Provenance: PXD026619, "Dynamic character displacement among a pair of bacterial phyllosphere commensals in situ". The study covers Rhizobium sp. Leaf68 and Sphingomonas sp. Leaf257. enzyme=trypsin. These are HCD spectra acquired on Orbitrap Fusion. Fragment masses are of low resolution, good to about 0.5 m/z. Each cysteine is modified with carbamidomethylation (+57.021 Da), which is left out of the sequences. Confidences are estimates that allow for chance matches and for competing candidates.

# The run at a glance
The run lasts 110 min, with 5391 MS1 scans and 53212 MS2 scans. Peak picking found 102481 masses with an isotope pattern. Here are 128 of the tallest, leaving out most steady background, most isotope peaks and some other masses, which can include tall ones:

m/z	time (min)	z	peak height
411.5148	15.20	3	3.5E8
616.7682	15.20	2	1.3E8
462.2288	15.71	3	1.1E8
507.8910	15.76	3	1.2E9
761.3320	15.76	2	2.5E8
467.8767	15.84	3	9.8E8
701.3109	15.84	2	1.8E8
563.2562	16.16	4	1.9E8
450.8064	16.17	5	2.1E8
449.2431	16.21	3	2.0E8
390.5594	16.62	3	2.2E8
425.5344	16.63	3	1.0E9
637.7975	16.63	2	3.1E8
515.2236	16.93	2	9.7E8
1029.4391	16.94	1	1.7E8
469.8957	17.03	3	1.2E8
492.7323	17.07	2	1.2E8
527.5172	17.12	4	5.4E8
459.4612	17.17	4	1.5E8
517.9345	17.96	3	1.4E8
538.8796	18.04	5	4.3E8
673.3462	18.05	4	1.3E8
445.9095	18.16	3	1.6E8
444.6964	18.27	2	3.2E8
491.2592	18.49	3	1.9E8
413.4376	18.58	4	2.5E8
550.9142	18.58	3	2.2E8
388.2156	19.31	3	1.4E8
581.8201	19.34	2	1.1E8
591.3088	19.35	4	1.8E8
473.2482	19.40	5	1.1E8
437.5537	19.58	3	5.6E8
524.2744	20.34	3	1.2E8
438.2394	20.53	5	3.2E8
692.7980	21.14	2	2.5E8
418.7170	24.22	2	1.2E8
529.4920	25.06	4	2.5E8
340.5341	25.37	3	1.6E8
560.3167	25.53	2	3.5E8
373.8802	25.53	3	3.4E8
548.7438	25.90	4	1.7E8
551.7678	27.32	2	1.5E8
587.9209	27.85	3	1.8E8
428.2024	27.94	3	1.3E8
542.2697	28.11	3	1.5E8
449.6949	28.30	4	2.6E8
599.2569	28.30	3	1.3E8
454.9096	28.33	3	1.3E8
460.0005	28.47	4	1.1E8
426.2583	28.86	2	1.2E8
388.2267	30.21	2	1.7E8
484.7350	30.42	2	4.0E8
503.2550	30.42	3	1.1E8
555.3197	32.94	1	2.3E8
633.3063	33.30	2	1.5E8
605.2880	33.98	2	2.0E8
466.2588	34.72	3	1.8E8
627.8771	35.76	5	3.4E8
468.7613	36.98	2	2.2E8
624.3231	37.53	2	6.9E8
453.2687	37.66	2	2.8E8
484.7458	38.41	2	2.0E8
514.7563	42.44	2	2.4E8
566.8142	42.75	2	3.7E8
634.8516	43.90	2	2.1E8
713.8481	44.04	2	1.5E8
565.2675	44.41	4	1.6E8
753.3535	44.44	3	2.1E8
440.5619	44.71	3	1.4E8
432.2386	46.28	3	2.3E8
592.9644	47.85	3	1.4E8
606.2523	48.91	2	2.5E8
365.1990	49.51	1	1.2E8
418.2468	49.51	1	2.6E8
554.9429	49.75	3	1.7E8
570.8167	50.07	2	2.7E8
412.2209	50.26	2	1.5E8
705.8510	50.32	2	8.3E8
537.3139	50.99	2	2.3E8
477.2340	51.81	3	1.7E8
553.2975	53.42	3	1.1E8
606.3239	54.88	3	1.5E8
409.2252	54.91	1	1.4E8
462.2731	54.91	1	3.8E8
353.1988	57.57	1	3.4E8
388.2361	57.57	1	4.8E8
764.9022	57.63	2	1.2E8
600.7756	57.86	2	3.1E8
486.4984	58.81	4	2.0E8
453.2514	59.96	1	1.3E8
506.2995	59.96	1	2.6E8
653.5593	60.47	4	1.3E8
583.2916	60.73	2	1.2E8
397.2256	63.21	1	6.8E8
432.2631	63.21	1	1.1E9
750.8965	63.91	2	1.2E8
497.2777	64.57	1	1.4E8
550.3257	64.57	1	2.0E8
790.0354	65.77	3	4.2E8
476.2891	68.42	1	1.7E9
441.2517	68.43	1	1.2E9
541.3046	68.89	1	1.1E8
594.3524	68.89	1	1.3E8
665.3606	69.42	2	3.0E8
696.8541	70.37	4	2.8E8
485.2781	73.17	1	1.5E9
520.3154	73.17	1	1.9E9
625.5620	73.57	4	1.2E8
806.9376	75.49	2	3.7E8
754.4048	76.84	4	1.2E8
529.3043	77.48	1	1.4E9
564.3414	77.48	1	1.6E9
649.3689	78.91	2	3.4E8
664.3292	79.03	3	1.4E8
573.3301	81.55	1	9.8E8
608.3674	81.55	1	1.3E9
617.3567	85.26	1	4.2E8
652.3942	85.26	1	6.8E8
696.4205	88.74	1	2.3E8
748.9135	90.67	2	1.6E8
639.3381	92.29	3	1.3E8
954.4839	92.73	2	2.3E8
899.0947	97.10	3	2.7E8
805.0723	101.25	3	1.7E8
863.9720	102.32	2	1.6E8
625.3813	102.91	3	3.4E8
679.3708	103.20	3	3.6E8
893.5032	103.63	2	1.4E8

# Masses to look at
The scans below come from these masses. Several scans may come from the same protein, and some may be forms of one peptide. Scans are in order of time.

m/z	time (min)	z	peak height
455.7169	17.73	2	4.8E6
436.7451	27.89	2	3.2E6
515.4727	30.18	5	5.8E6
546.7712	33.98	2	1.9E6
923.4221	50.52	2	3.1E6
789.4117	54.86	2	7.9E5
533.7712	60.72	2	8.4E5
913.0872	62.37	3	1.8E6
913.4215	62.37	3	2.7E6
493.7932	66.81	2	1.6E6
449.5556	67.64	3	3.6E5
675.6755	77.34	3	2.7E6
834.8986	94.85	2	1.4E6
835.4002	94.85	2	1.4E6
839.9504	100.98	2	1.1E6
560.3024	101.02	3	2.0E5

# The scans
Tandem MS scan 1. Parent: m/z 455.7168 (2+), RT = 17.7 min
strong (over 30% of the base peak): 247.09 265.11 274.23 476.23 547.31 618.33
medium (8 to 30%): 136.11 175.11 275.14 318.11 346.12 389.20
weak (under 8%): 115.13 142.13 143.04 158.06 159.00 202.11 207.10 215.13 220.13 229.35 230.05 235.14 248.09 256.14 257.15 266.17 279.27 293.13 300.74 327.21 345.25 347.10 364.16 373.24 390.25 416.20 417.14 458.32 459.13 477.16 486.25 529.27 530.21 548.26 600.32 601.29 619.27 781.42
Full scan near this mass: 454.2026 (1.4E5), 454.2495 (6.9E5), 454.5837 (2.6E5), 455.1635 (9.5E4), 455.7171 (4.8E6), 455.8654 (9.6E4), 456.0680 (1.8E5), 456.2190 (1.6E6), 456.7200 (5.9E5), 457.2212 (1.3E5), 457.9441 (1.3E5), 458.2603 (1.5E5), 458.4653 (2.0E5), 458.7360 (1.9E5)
Top hit: EYAASDVR
Assignment confidence: 99%
Runners-up: none close
Assignments: 136.11 -> immonium Y, 158.06 -> y1-NH3+, 175.11 -> y1+, 257.15 -> y2-NH3+, 265.11 -> a2+, 274.23 -> y2+, 293.13 -> b2+, 300.74 -> y6-H2O++, 346.12 -> b3-H2O+, 389.20 -> y3+, 390.25 -> y3+ 13C, 476.23 -> y4+, 477.16 -> y4+ 13C, 529.27 -> y5-H2O+, 530.21 -> y5-H2O+ 13C, 547.31 -> y5+, 548.26 -> y5+ 13C, 600.32 -> y6-H2O+, 618.33 -> y6+

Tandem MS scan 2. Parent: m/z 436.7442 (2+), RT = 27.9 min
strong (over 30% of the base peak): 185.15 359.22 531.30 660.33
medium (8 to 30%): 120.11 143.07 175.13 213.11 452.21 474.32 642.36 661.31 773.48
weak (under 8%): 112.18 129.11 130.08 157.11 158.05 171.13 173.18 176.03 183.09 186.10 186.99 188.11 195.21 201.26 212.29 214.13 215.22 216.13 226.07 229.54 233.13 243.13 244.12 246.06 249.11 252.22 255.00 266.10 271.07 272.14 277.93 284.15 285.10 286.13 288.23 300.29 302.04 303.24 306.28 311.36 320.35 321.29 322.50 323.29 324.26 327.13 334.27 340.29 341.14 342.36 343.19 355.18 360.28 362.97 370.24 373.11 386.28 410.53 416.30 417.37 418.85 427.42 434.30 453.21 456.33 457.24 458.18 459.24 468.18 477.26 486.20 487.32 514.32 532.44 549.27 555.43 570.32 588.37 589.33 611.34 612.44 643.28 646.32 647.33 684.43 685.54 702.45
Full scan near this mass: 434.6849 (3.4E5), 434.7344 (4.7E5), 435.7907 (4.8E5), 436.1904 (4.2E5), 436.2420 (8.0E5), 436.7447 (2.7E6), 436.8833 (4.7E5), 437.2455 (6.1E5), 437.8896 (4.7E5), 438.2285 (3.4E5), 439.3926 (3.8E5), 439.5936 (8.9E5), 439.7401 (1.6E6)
Top hit: VIEGDALR
Assignment confidence: 95%
Runners-up: none close
Assignments: 157.11 -> y1-H2O+, 175.13 -> y1+, 185.15 -> a2+, 213.11 -> b2+, 288.23 -> y2+, 324.26 -> b3-H2O+, 359.22 -> y3+, 360.28 -> y3+ 13C, 457.24 -> y4-NH3+, 474.32 -> y4+, 531.30 -> y5+, 532.44 -> y5+ 13C, 642.36 -> y6-H2O+, 660.33 -> y6+, 661.31 -> y6+ 13C, 773.48 -> y7+

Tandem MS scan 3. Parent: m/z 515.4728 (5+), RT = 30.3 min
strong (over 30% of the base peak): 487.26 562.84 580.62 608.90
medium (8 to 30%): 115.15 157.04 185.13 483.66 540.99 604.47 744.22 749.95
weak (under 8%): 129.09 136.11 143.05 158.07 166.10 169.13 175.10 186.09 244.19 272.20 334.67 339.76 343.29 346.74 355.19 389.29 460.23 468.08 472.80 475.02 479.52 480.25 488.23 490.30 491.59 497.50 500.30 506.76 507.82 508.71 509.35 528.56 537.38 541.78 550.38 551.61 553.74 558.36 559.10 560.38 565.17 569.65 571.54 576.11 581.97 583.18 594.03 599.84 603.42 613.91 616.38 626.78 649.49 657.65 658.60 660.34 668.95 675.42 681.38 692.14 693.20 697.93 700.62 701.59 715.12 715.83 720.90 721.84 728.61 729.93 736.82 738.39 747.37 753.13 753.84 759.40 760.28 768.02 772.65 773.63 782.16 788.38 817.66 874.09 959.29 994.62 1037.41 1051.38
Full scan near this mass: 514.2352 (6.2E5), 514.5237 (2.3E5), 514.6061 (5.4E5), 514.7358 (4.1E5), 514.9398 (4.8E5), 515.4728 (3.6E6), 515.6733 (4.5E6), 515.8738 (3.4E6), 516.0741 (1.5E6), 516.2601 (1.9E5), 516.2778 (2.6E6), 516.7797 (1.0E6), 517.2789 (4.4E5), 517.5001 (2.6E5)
Top hit: unidentified

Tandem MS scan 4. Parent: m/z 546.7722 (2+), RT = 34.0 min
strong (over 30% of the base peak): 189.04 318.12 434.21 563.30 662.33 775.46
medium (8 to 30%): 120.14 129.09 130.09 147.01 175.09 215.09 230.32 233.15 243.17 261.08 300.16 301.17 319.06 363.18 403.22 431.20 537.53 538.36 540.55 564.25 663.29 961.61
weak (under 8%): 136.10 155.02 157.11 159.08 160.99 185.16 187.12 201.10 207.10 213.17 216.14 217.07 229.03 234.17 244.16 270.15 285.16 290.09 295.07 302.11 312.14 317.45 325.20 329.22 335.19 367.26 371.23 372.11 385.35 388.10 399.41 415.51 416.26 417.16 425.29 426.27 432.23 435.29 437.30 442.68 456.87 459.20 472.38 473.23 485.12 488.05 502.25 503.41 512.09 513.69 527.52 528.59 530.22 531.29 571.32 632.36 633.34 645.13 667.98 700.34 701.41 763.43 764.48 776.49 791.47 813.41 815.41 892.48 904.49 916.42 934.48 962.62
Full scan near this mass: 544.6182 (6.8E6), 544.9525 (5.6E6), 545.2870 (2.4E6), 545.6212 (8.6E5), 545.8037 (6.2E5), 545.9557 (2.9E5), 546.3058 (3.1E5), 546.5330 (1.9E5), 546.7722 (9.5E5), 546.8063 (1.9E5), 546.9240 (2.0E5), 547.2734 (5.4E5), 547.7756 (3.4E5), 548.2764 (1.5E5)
Top hit: MGELVEASTR
Assignment confidence: 99%
Runners-up: none close
Assignments: 157.11 -> y1-H2O+, 160.99 -> a2+, 175.09 -> y1+, 189.04 -> b2+, 290.09 -> a3+, 300.16 -> b3-H2O+, 318.12 -> b3+, 363.18 -> y3+, 403.22 -> a4+, 416.26 -> y4-H2O+, 417.16 -> y4-NH3+, 431.20 -> b4+, 432.23 -> b4+ 13C, 434.21 -> y4+, 435.29 -> y4+ 13C, 530.22 -> b5+, 563.30 -> y5+, 564.25 -> y5+ 13C, 662.33 -> y6+, 663.29 -> y6+ 13C, 775.46 -> y7+, 776.49 -> y7+ 13C, 904.49 -> y8+, 961.61 -> y9+, 962.62 -> y9+ 13C

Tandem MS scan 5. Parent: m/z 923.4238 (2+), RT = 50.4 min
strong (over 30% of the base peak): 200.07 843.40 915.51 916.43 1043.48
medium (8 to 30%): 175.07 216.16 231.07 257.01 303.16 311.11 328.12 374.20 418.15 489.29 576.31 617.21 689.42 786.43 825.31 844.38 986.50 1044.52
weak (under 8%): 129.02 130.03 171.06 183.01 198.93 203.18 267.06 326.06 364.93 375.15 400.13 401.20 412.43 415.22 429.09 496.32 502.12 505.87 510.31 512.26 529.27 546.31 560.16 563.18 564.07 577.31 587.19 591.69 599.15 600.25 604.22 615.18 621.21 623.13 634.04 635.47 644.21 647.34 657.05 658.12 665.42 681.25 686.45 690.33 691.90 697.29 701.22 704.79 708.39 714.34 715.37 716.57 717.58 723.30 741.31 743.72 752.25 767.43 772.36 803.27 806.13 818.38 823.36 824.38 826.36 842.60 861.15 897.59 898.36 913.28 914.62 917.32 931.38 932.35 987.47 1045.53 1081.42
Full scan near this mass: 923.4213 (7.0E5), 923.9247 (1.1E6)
Top hit: AQQSSDWGAPELSDAQR
Assignment confidence: 99%
Runners-up: none close
Assignments: 175.07 -> y1+, 183.01 -> b2-NH3+, 200.07 -> b2+, 303.16 -> y2+, 311.11 -> b3-NH3+, 328.12 -> b3+, 374.20 -> y3+, 375.15 -> y3+ 13C, 415.22 -> b4+, 489.29 -> y4+, 502.12 -> b5+, 576.31 -> y5+, 577.31 -> y5+ 13C, 599.15 -> b6-H2O+, 617.21 -> b6+, 689.42 -> y6+, 690.33 -> y6+ 13C, 786.43 -> b7-NH3+, 803.27 -> b7+, 818.38 -> y7+, 843.40 -> b8-NH3+, 844.38 -> b8-NH3+ 13C, 913.28 -> b9-H2O+, 915.51 -> y8+, 916.43 -> y8+ 13C, 931.38 -> b9+, 986.50 -> y9+, 987.47 -> y9+ 13C, 1043.48 -> y10+, 1044.52 -> y10+ 13C

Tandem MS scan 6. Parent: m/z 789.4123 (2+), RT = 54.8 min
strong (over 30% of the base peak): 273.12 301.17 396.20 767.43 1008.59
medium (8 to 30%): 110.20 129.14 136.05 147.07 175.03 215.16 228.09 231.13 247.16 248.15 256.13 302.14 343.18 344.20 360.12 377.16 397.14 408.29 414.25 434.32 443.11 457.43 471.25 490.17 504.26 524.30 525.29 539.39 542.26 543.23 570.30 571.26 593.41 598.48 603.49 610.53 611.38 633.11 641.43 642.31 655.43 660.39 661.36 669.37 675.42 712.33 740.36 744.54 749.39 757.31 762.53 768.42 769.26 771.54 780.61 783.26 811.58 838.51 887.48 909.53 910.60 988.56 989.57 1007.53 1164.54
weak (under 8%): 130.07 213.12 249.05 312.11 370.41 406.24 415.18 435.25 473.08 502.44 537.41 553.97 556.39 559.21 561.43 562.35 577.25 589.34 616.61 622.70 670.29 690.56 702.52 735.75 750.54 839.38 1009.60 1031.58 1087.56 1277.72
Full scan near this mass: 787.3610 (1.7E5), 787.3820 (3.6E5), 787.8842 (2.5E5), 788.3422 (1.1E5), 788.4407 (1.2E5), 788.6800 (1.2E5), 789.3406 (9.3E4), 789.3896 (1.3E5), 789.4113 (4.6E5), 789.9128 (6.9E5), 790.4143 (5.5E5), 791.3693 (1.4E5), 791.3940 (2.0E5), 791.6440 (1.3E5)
Top hit: HYLGVVAAPVYCTK
Assignment confidence: 99%
Runners-up: none close
Assignments: 129.14 -> y1-H2O+, 136.05 -> immonium Y, 147.07 -> y1+, 231.13 -> y2-NH3+, 248.15 -> y2+, 273.12 -> a2+, 301.17 -> b2+, 396.20 -> b3-H2O+, 397.14 -> b3-H2O+ 13C, 406.24 -> b8++, 408.29 -> y3+, 414.25 -> b3+, 471.25 -> b4+, 542.26 -> a5+, 570.30 -> b5+, 571.26 -> y4+, 641.43 -> a6+, 669.37 -> b6+, 740.36 -> b7+, 749.39 -> y6-H2O+, 767.43 -> y6+, 768.42 -> y6+ 13C, 780.61 -> precursor-H2O++, 811.58 -> b8+, 838.51 -> y7+, 839.38 -> y7+ 13C, 909.53 -> y8+, 910.60 -> y8+ 13C, 1007.53 -> b10+, 1008.59 -> y9+, 1009.60 -> y9+ 13C, 1164.54 -> y11+, 1277.72 -> y12+

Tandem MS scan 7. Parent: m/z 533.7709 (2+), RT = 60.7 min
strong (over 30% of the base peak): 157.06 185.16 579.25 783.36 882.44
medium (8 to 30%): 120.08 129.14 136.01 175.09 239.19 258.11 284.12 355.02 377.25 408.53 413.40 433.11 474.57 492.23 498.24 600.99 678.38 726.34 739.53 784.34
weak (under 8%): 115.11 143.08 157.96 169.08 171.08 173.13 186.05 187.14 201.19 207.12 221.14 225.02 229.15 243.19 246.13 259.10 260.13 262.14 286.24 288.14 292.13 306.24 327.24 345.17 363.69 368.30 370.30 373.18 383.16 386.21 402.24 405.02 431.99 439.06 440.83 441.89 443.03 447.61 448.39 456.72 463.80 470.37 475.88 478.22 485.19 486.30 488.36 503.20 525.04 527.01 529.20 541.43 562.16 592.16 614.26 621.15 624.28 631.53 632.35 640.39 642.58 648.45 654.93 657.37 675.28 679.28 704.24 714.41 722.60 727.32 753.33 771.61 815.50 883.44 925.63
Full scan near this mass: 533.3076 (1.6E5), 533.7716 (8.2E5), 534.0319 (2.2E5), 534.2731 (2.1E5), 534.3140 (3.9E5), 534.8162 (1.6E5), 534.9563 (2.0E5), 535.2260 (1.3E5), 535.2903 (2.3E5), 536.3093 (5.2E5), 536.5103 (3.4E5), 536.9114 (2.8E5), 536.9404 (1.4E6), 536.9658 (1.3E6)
Top hit: ALVGFSDAMR
Assignment confidence: 99%
Runners-up: none close
Assignments: 120.08 -> immonium F, 157.06 -> a2+, 175.09 -> y1+, 185.16 -> b2+, 284.12 -> b3+, 288.14 -> y2-H2O+, 306.24 -> y2+, 377.25 -> y3+, 470.37 -> b5-H2O+, 488.36 -> b5+, 492.23 -> y4+, 498.24 -> y9++, 579.25 -> y5+, 726.34 -> y6+, 727.32 -> y6+ 13C, 783.36 -> y7+, 784.34 -> y7+ 13C, 882.44 -> y8+, 883.44 -> y8+ 13C

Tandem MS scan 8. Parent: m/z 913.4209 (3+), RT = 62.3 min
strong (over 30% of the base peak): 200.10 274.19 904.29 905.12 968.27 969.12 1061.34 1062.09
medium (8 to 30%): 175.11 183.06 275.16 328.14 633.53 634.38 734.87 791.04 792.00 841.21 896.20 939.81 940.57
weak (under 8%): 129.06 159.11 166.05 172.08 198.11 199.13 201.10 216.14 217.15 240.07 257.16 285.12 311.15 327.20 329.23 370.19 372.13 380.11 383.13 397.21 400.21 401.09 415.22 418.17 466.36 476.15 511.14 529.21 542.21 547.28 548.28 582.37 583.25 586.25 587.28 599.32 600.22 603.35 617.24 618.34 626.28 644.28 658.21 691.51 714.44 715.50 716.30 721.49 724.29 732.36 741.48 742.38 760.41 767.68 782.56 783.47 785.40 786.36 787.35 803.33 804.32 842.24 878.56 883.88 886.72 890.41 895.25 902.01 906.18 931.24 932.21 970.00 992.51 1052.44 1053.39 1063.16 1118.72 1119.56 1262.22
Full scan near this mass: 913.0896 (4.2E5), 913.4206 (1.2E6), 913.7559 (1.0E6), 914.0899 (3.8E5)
Top hit: AQQSSDWGAPELSDAQREYAASDVR with an M+1 precursor
Assignment confidence: 80%
Runners-up: AQQSSDWGAPELSDAQ[+0.9840]REYAASDVR - 20%
The 1 Da shift has two readings: isotope or deamidation.
Assignments for the leading candidate: 159.11 -> immonium W, 172.08 -> a2+, 175.11 -> y1+, 183.06 -> b2-NH3+, 200.10 -> b2+, 257.16 -> y2-NH3+, 274.19 -> y2+, 311.15 -> b3-NH3+, 328.14 -> b3+, 397.21 -> b4-H2O+, 415.22 -> b4+, 547.28 -> y5+, 617.24 -> b6+, 633.53 -> y11++, 791.04 -> y14++, 803.33 -> b7+, 804.32 -> b7+ 13C, 904.29 -> y16++, 939.81 -> y17++, 968.27 -> y18++, 1061.34 -> y19++

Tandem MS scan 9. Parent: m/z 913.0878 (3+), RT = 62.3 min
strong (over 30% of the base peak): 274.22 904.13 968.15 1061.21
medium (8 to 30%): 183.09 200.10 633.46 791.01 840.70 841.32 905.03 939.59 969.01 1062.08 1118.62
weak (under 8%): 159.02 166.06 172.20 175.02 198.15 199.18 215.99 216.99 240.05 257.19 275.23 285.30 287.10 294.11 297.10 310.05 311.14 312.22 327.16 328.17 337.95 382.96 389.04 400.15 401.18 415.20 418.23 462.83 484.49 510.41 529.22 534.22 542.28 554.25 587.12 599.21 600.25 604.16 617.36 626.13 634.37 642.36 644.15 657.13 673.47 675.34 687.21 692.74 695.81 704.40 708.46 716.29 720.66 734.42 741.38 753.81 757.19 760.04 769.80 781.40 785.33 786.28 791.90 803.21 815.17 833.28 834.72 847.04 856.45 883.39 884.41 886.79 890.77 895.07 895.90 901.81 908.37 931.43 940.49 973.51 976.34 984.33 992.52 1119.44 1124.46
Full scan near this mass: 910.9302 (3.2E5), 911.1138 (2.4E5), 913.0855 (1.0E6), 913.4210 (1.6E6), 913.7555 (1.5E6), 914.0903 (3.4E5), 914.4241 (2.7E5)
Relative to scan 5, the neutral mass is about 891.41 Da heavier. The peaks in common include scan 5's b2+, b3+, b4+, b6+, b9+ and y1+.
Top hit: AQQSSDWGAPELSDAQREYAASDVR
Assignment confidence: 99%
Runners-up: none close
Assignments: 159.02 -> immonium W, 172.20 -> a2+, 175.02 -> y1+, 183.09 -> b2-NH3+, 200.10 -> b2+, 257.19 -> y2-NH3+, 274.22 -> y2+, 311.14 -> b3-NH3+, 328.17 -> b3+, 415.20 -> b4+, 599.21 -> b6-H2O+, 617.36 -> b6+, 633.46 -> y11++, 734.42 -> y13++, 785.33 -> b7-H2O+, 786.28 -> b7-NH3+, 791.01 -> y14++, 904.13 -> y16++, 931.43 -> b9+, 939.59 -> y17++, 968.15 -> y18++, 1061.21 -> y19++, 1118.62 -> y20++

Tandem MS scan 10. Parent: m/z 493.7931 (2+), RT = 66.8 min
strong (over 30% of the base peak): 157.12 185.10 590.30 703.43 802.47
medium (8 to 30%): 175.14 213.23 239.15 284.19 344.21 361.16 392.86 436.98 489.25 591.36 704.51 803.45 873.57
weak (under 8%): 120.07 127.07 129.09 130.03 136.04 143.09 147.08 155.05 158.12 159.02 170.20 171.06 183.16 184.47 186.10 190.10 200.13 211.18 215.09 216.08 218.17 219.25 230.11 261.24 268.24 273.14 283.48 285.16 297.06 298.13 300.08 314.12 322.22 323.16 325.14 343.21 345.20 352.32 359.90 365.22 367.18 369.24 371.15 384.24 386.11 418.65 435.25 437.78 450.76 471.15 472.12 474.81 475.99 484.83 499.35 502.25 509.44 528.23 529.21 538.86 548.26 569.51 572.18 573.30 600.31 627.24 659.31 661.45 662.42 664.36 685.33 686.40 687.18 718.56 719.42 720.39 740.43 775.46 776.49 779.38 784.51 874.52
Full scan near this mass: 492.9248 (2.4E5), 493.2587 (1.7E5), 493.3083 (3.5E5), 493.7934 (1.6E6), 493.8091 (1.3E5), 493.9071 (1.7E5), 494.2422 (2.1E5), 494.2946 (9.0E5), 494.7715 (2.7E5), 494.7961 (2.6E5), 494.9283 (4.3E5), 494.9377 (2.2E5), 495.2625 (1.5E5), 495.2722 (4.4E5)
Top hit: LAVLTQWR
Assignment confidence: 99%
Runners-up: none close
Assignments: 157.12 -> a2+ or y1-H2O+, 175.14 -> y1+, 185.10 -> b2+, 284.19 -> b3+, 344.21 -> y2-NH3+, 361.16 -> y2+, 392.86 -> y6-H2O++, 489.25 -> y3+, 573.30 -> y4-NH3+, 590.30 -> y4+, 591.36 -> y4+ 13C, 685.33 -> y5-H2O+, 703.43 -> y5+, 704.51 -> y5+ 13C, 802.47 -> y6+, 803.45 -> y6+ 13C, 873.57 -> y7+, 874.52 -> y7+ 13C

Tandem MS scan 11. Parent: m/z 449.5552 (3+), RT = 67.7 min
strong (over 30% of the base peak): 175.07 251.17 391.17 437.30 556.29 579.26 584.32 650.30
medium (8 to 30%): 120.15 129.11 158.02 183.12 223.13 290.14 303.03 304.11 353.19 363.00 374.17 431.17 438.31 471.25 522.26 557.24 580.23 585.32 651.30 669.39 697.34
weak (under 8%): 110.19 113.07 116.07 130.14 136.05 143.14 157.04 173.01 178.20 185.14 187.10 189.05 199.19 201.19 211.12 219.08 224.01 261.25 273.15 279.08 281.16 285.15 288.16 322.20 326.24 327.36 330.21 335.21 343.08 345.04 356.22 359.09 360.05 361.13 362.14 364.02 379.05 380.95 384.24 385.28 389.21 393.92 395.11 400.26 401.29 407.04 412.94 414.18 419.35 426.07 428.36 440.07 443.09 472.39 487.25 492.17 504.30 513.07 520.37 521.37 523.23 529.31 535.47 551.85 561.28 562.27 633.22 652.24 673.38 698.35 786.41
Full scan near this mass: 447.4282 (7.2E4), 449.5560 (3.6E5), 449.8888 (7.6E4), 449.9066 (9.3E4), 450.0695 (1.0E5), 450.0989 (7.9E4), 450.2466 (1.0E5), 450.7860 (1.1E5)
Top hit: HIADFIAGMTDR
Assignment confidence: 99%
Runners-up: none close
Assignments: 120.15 -> immonium F, 158.02 -> y1-NH3+, 175.07 -> y1+, 223.13 -> a2+, 251.17 -> b2+, 290.14 -> y2+, 322.20 -> b3+, 374.17 -> y3-NH3+, 391.17 -> y3+, 437.30 -> b4+, 438.31 -> b4+ 13C, 522.26 -> y4+, 523.23 -> y4+ 13C, 556.29 -> a5+, 561.28 -> y5-H2O+, 579.26 -> y5+, 580.23 -> y5+ 13C, 584.32 -> b5+, 585.32 -> b5+ 13C, 650.30 -> y6+, 651.30 -> y6+ 13C, 697.34 -> b6+, 698.35 -> b6+ 13C

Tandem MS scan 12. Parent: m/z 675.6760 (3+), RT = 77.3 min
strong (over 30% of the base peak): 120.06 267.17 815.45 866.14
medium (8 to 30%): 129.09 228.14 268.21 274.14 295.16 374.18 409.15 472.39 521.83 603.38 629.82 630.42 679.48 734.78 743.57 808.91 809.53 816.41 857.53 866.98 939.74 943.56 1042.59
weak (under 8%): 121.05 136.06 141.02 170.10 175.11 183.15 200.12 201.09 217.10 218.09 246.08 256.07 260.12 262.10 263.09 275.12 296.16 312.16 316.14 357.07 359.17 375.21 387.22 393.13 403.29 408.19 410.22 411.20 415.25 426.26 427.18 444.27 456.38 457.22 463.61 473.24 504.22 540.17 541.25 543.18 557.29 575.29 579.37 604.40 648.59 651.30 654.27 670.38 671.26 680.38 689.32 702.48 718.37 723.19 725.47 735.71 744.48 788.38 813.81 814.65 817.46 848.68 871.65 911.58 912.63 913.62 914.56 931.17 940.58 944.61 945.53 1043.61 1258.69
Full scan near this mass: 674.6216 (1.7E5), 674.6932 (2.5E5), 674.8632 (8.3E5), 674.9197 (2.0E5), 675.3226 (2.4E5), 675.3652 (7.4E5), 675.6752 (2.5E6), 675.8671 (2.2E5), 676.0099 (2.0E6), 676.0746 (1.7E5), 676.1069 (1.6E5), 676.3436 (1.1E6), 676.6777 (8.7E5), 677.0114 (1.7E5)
Top hit: FFNMQVTDVKPDSIEVR
Assignment confidence: 99%
Runners-up: none close
Assignments: 120.06 -> immonium F, 175.11 -> y1+, 267.17 -> a2+, 274.14 -> y2+, 295.16 -> b2+, 403.29 -> y3+, 409.15 -> b3+, 410.22 -> b3+ 13C, 472.39 -> y8++, 521.83 -> y9++, 540.17 -> b4+, 579.37 -> y10++, 603.38 -> y5+, 604.40 -> y5+ 13C, 629.82 -> y11++, 651.30 -> b5-NH3+, 679.48 -> y12++, 718.37 -> y6+, 743.57 -> y13++, 808.91 -> y14++, 815.45 -> y7+, 816.41 -> y7+ 13C, 866.14 -> y15++, 939.74 -> y16++, 943.56 -> y8+, 944.61 -> y8+ 13C, 1042.59 -> y9+, 1043.61 -> y9+ 13C, 1258.69 -> y11+

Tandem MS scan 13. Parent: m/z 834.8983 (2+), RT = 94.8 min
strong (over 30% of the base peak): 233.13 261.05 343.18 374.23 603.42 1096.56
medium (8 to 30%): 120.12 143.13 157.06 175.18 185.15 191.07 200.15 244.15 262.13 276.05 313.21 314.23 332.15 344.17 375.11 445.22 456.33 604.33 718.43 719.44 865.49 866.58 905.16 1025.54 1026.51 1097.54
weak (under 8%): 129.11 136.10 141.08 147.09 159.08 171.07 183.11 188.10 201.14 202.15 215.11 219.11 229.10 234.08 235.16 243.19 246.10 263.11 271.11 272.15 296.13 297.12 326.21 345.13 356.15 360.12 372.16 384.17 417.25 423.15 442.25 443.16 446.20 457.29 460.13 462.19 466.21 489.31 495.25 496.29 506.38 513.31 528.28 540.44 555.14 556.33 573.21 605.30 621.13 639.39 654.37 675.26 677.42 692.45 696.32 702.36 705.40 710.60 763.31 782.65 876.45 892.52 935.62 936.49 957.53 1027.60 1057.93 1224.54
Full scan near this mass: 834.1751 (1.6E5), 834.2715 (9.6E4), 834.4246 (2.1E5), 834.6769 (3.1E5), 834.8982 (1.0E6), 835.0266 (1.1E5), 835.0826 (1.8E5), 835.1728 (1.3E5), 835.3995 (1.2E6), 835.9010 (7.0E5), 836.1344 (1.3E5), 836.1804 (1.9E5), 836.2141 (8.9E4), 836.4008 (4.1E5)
Top hit: MELAQACFDFLPAR
Assignment confidence: 99%
Runners-up: none close
Assignments: 120.12 -> immonium F, 157.06 -> y1-H2O+, 175.18 -> y1+, 233.13 -> a2+, 243.19 -> b2-H2O+, 246.10 -> y2+, 261.05 -> b2+, 326.21 -> y3-NH3+, 343.18 -> y3+, 356.15 -> b3-H2O+, 374.23 -> b3+, 375.11 -> b3+ 13C, 417.25 -> a4+, 445.22 -> b4+, 446.20 -> b4+ 13C, 456.33 -> y4+, 457.29 -> y4+ 13C, 513.31 -> y8++, 556.33 -> b5-NH3+, 573.21 -> b5+, 603.42 -> y5+, 718.43 -> y6+, 719.44 -> y6+ 13C, 865.49 -> y7+, 866.58 -> y7+ 13C, 1025.54 -> y8+, 1096.56 -> y9+, 1097.54 -> y9+ 13C, 1224.54 -> y10+

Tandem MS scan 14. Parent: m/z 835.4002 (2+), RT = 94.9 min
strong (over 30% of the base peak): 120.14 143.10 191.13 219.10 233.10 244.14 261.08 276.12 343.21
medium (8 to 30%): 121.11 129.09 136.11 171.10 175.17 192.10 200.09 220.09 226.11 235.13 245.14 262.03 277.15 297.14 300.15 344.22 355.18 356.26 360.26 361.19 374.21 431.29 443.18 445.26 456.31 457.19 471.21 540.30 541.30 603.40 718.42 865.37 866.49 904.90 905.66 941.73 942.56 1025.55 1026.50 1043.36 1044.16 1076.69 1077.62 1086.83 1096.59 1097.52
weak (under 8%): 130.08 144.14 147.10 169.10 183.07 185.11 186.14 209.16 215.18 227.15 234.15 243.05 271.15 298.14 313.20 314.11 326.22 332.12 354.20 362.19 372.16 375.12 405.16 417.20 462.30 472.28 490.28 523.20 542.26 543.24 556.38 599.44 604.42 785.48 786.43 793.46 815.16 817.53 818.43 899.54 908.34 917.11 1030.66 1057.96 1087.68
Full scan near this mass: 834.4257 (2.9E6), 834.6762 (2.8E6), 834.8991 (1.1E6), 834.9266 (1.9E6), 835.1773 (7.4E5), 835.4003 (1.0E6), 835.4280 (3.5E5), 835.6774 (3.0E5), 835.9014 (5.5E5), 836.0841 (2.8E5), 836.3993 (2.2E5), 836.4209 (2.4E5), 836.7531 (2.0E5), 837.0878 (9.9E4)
Top hit: MELAQACFDFLPAR with an M+1 precursor
Assignment confidence: 99%
Runners-up: none close
Assignments: 120.14 -> immonium F, 175.17 -> y1+, 233.10 -> a2+, 243.05 -> b2-H2O+, 261.08 -> b2+, 326.22 -> y3-NH3+, 343.21 -> y3+, 374.21 -> b3+, 375.12 -> b3+ 13C, 417.20 -> a4+, 445.26 -> b4+, 456.31 -> y4+, 556.38 -> b5-NH3+, 603.40 -> y5+, 604.42 -> y5+ 13C, 718.42 -> y6+, 865.37 -> y7+, 1025.55 -> y8+, 1026.50 -> y8+ 13C, 1096.59 -> y9+

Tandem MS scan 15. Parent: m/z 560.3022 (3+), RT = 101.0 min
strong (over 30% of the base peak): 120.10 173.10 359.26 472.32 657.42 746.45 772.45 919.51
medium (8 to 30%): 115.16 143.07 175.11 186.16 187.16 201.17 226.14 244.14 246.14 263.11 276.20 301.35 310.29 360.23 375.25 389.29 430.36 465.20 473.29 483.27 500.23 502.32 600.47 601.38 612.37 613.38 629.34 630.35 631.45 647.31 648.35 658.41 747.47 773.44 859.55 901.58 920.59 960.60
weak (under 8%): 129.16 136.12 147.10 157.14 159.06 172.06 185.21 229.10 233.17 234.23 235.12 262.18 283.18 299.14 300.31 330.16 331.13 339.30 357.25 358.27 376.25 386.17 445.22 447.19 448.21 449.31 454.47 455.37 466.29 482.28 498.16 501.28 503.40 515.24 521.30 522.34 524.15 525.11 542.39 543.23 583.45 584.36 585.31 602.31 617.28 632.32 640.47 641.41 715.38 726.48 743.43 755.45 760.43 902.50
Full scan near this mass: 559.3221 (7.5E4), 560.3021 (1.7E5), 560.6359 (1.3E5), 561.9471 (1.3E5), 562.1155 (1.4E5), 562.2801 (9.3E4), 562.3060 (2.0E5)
Top hit: SLGQNFLFDGQLLAR
Assignment confidence: 99%
Runners-up: none close
Assignments: 120.10 -> immonium F, 157.14 -> y1-H2O+, 173.10 -> a2+, 175.11 -> y1+, 201.17 -> b2+, 229.10 -> y2-NH3+, 246.14 -> y2+, 359.26 -> y3+, 360.23 -> y3+ 13C, 386.17 -> b4+, 472.32 -> y4+, 473.29 -> y4+ 13C, 482.28 -> b5-H2O+, 483.27 -> b5-NH3+, 500.23 -> b5+, 501.28 -> b5+ 13C, 600.47 -> y5+, 629.34 -> b6-H2O+, 647.31 -> b6+ or y11++, 657.42 -> y6+, 658.41 -> y6+ 13C, 760.43 -> b7+, 772.45 -> y7+, 773.44 -> y7+ 13C, 919.51 -> y8+, 920.59 -> y8+ 13C

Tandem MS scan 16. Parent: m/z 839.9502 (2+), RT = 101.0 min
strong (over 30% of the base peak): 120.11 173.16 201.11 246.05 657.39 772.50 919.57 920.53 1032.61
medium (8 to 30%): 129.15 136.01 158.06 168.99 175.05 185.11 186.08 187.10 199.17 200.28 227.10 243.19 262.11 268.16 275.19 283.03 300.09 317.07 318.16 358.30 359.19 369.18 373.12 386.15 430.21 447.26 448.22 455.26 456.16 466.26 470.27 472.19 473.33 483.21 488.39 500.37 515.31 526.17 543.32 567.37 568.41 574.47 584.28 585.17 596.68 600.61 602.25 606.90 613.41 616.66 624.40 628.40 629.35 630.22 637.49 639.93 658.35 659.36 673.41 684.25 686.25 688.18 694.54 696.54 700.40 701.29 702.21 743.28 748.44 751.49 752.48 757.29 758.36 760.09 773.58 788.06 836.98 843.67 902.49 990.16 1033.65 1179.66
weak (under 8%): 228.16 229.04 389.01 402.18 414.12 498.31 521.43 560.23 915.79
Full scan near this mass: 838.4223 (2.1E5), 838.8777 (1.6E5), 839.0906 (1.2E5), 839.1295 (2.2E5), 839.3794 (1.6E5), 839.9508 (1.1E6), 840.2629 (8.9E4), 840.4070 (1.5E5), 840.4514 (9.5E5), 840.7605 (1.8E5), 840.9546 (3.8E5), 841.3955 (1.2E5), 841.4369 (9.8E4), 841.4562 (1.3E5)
The same neutral mass as scan 15, in a different charge state and at about the same time. Shared peaks include scan 15's b4+, b5+, y1+, y2+, y3+, y6+, y7+ and y8+.
Top hit: SLGQNFLFDGQLLAR
Assignment confidence: 99%
Runners-up: none close
Assignments: 120.11 -> immonium F, 158.06 -> y1-NH3+, 173.16 -> a2+, 175.05 -> y1+, 201.11 -> b2+, 246.05 -> y2+, 359.19 -> y3+, 369.18 -> b4-NH3+, 386.15 -> b4+, 455.26 -> y4-NH3+, 472.19 -> a5+ or y4+, 483.21 -> b5-NH3+, 500.37 -> b5+, 629.35 -> b6-H2O+, 630.22 -> b6-NH3+, 657.39 -> y6+, 658.35 -> y6+ 13C, 772.50 -> y7+, 773.58 -> y7+ 13C, 902.49 -> y8-NH3+, 919.57 -> y8+, 920.53 -> y8+ 13C, 1032.61 -> y9+, 1033.65 -> y9+ 13C, 1179.66 -> y10+

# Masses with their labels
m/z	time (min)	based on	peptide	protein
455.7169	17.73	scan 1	EYAASDVR	Ribonuclease D (A0ABU5LUQ8)
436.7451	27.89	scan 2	VIEGDALR	rsmA
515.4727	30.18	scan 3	unassigned	-
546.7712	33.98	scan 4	MGELVEASTR	Membrane protein (A0A147J6N1)
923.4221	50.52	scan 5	AQQSSDWGAPELSDAQR	Ribonuclease D (A0ABU5LUQ8)
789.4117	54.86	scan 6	HYLGVVAAPVYCTK	Ribonuclease D (A0ABU5LUQ8)
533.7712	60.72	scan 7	ALVGFSDAMR	Deoxyguanosinetriphosphate triphosphohydrolase-like protein (A0A7Y7QSI7)
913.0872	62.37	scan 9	AQQSSDWGAPELSDAQREYAASDVR	Ribonuclease D (A0ABU5LUQ8)
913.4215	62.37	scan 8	AQQSSDWGAPELSDAQREYAASDVR with an M+1 precursor (uncertain)	Ribonuclease D (A0ABU5LUQ8)
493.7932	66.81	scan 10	LAVLTQWR	rsmA
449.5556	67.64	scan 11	HIADFIAGMTDR	Deoxyguanosinetriphosphate triphosphohydrolase-like protein (A0A7Y7QSI7)
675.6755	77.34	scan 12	FFNMQVTDVKPDSIEVR	Membrane protein (A0A147J6N1)
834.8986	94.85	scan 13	MELAQACFDFLPAR	Ribonuclease D (A0ABU5LUQ8)
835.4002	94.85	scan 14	MELAQACFDFLPAR with an M+1 precursor	Ribonuclease D (A0ABU5LUQ8)
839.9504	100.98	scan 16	SLGQNFLFDGQLLAR	rsmA
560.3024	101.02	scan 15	SLGQNFLFDGQLLAR	rsmA

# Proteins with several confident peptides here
- Scans 1, 5, 6, 8, 9, 13 and 14: 5 peptides of Ribonuclease D (N4G62_16630, A0ABU5LUQ8, Sphingomonas sanguinis). These scans cover residues 90-103, 133-157 and 176-189 of its 206 residues.
- Scans 2, 10, 15 and 16: 3 peptides of Ribosomal RNA small subunit methyltransferase A (rsmA, A0A7Y7QU54, Sphingomonas sanguinis). These scans cover residues 24-38, 98-105 and 170-177 of its 274 residues.
- Scans 4 and 12: 2 peptides of Membrane protein (NS258_12605, A0A147J6N1, Sphingomonas sanguinis). These scans cover residues 280-289 and 294-310 of its 367 residues.
- Scans 7 and 11: 2 peptides of Deoxyguanosinetriphosphate triphosphohydrolase-like protein (HKX05_07580, A0A7Y7QSI7, Sphingomonas sanguinis). These scans cover residues 286-295 and 358-369 of its 388 residues.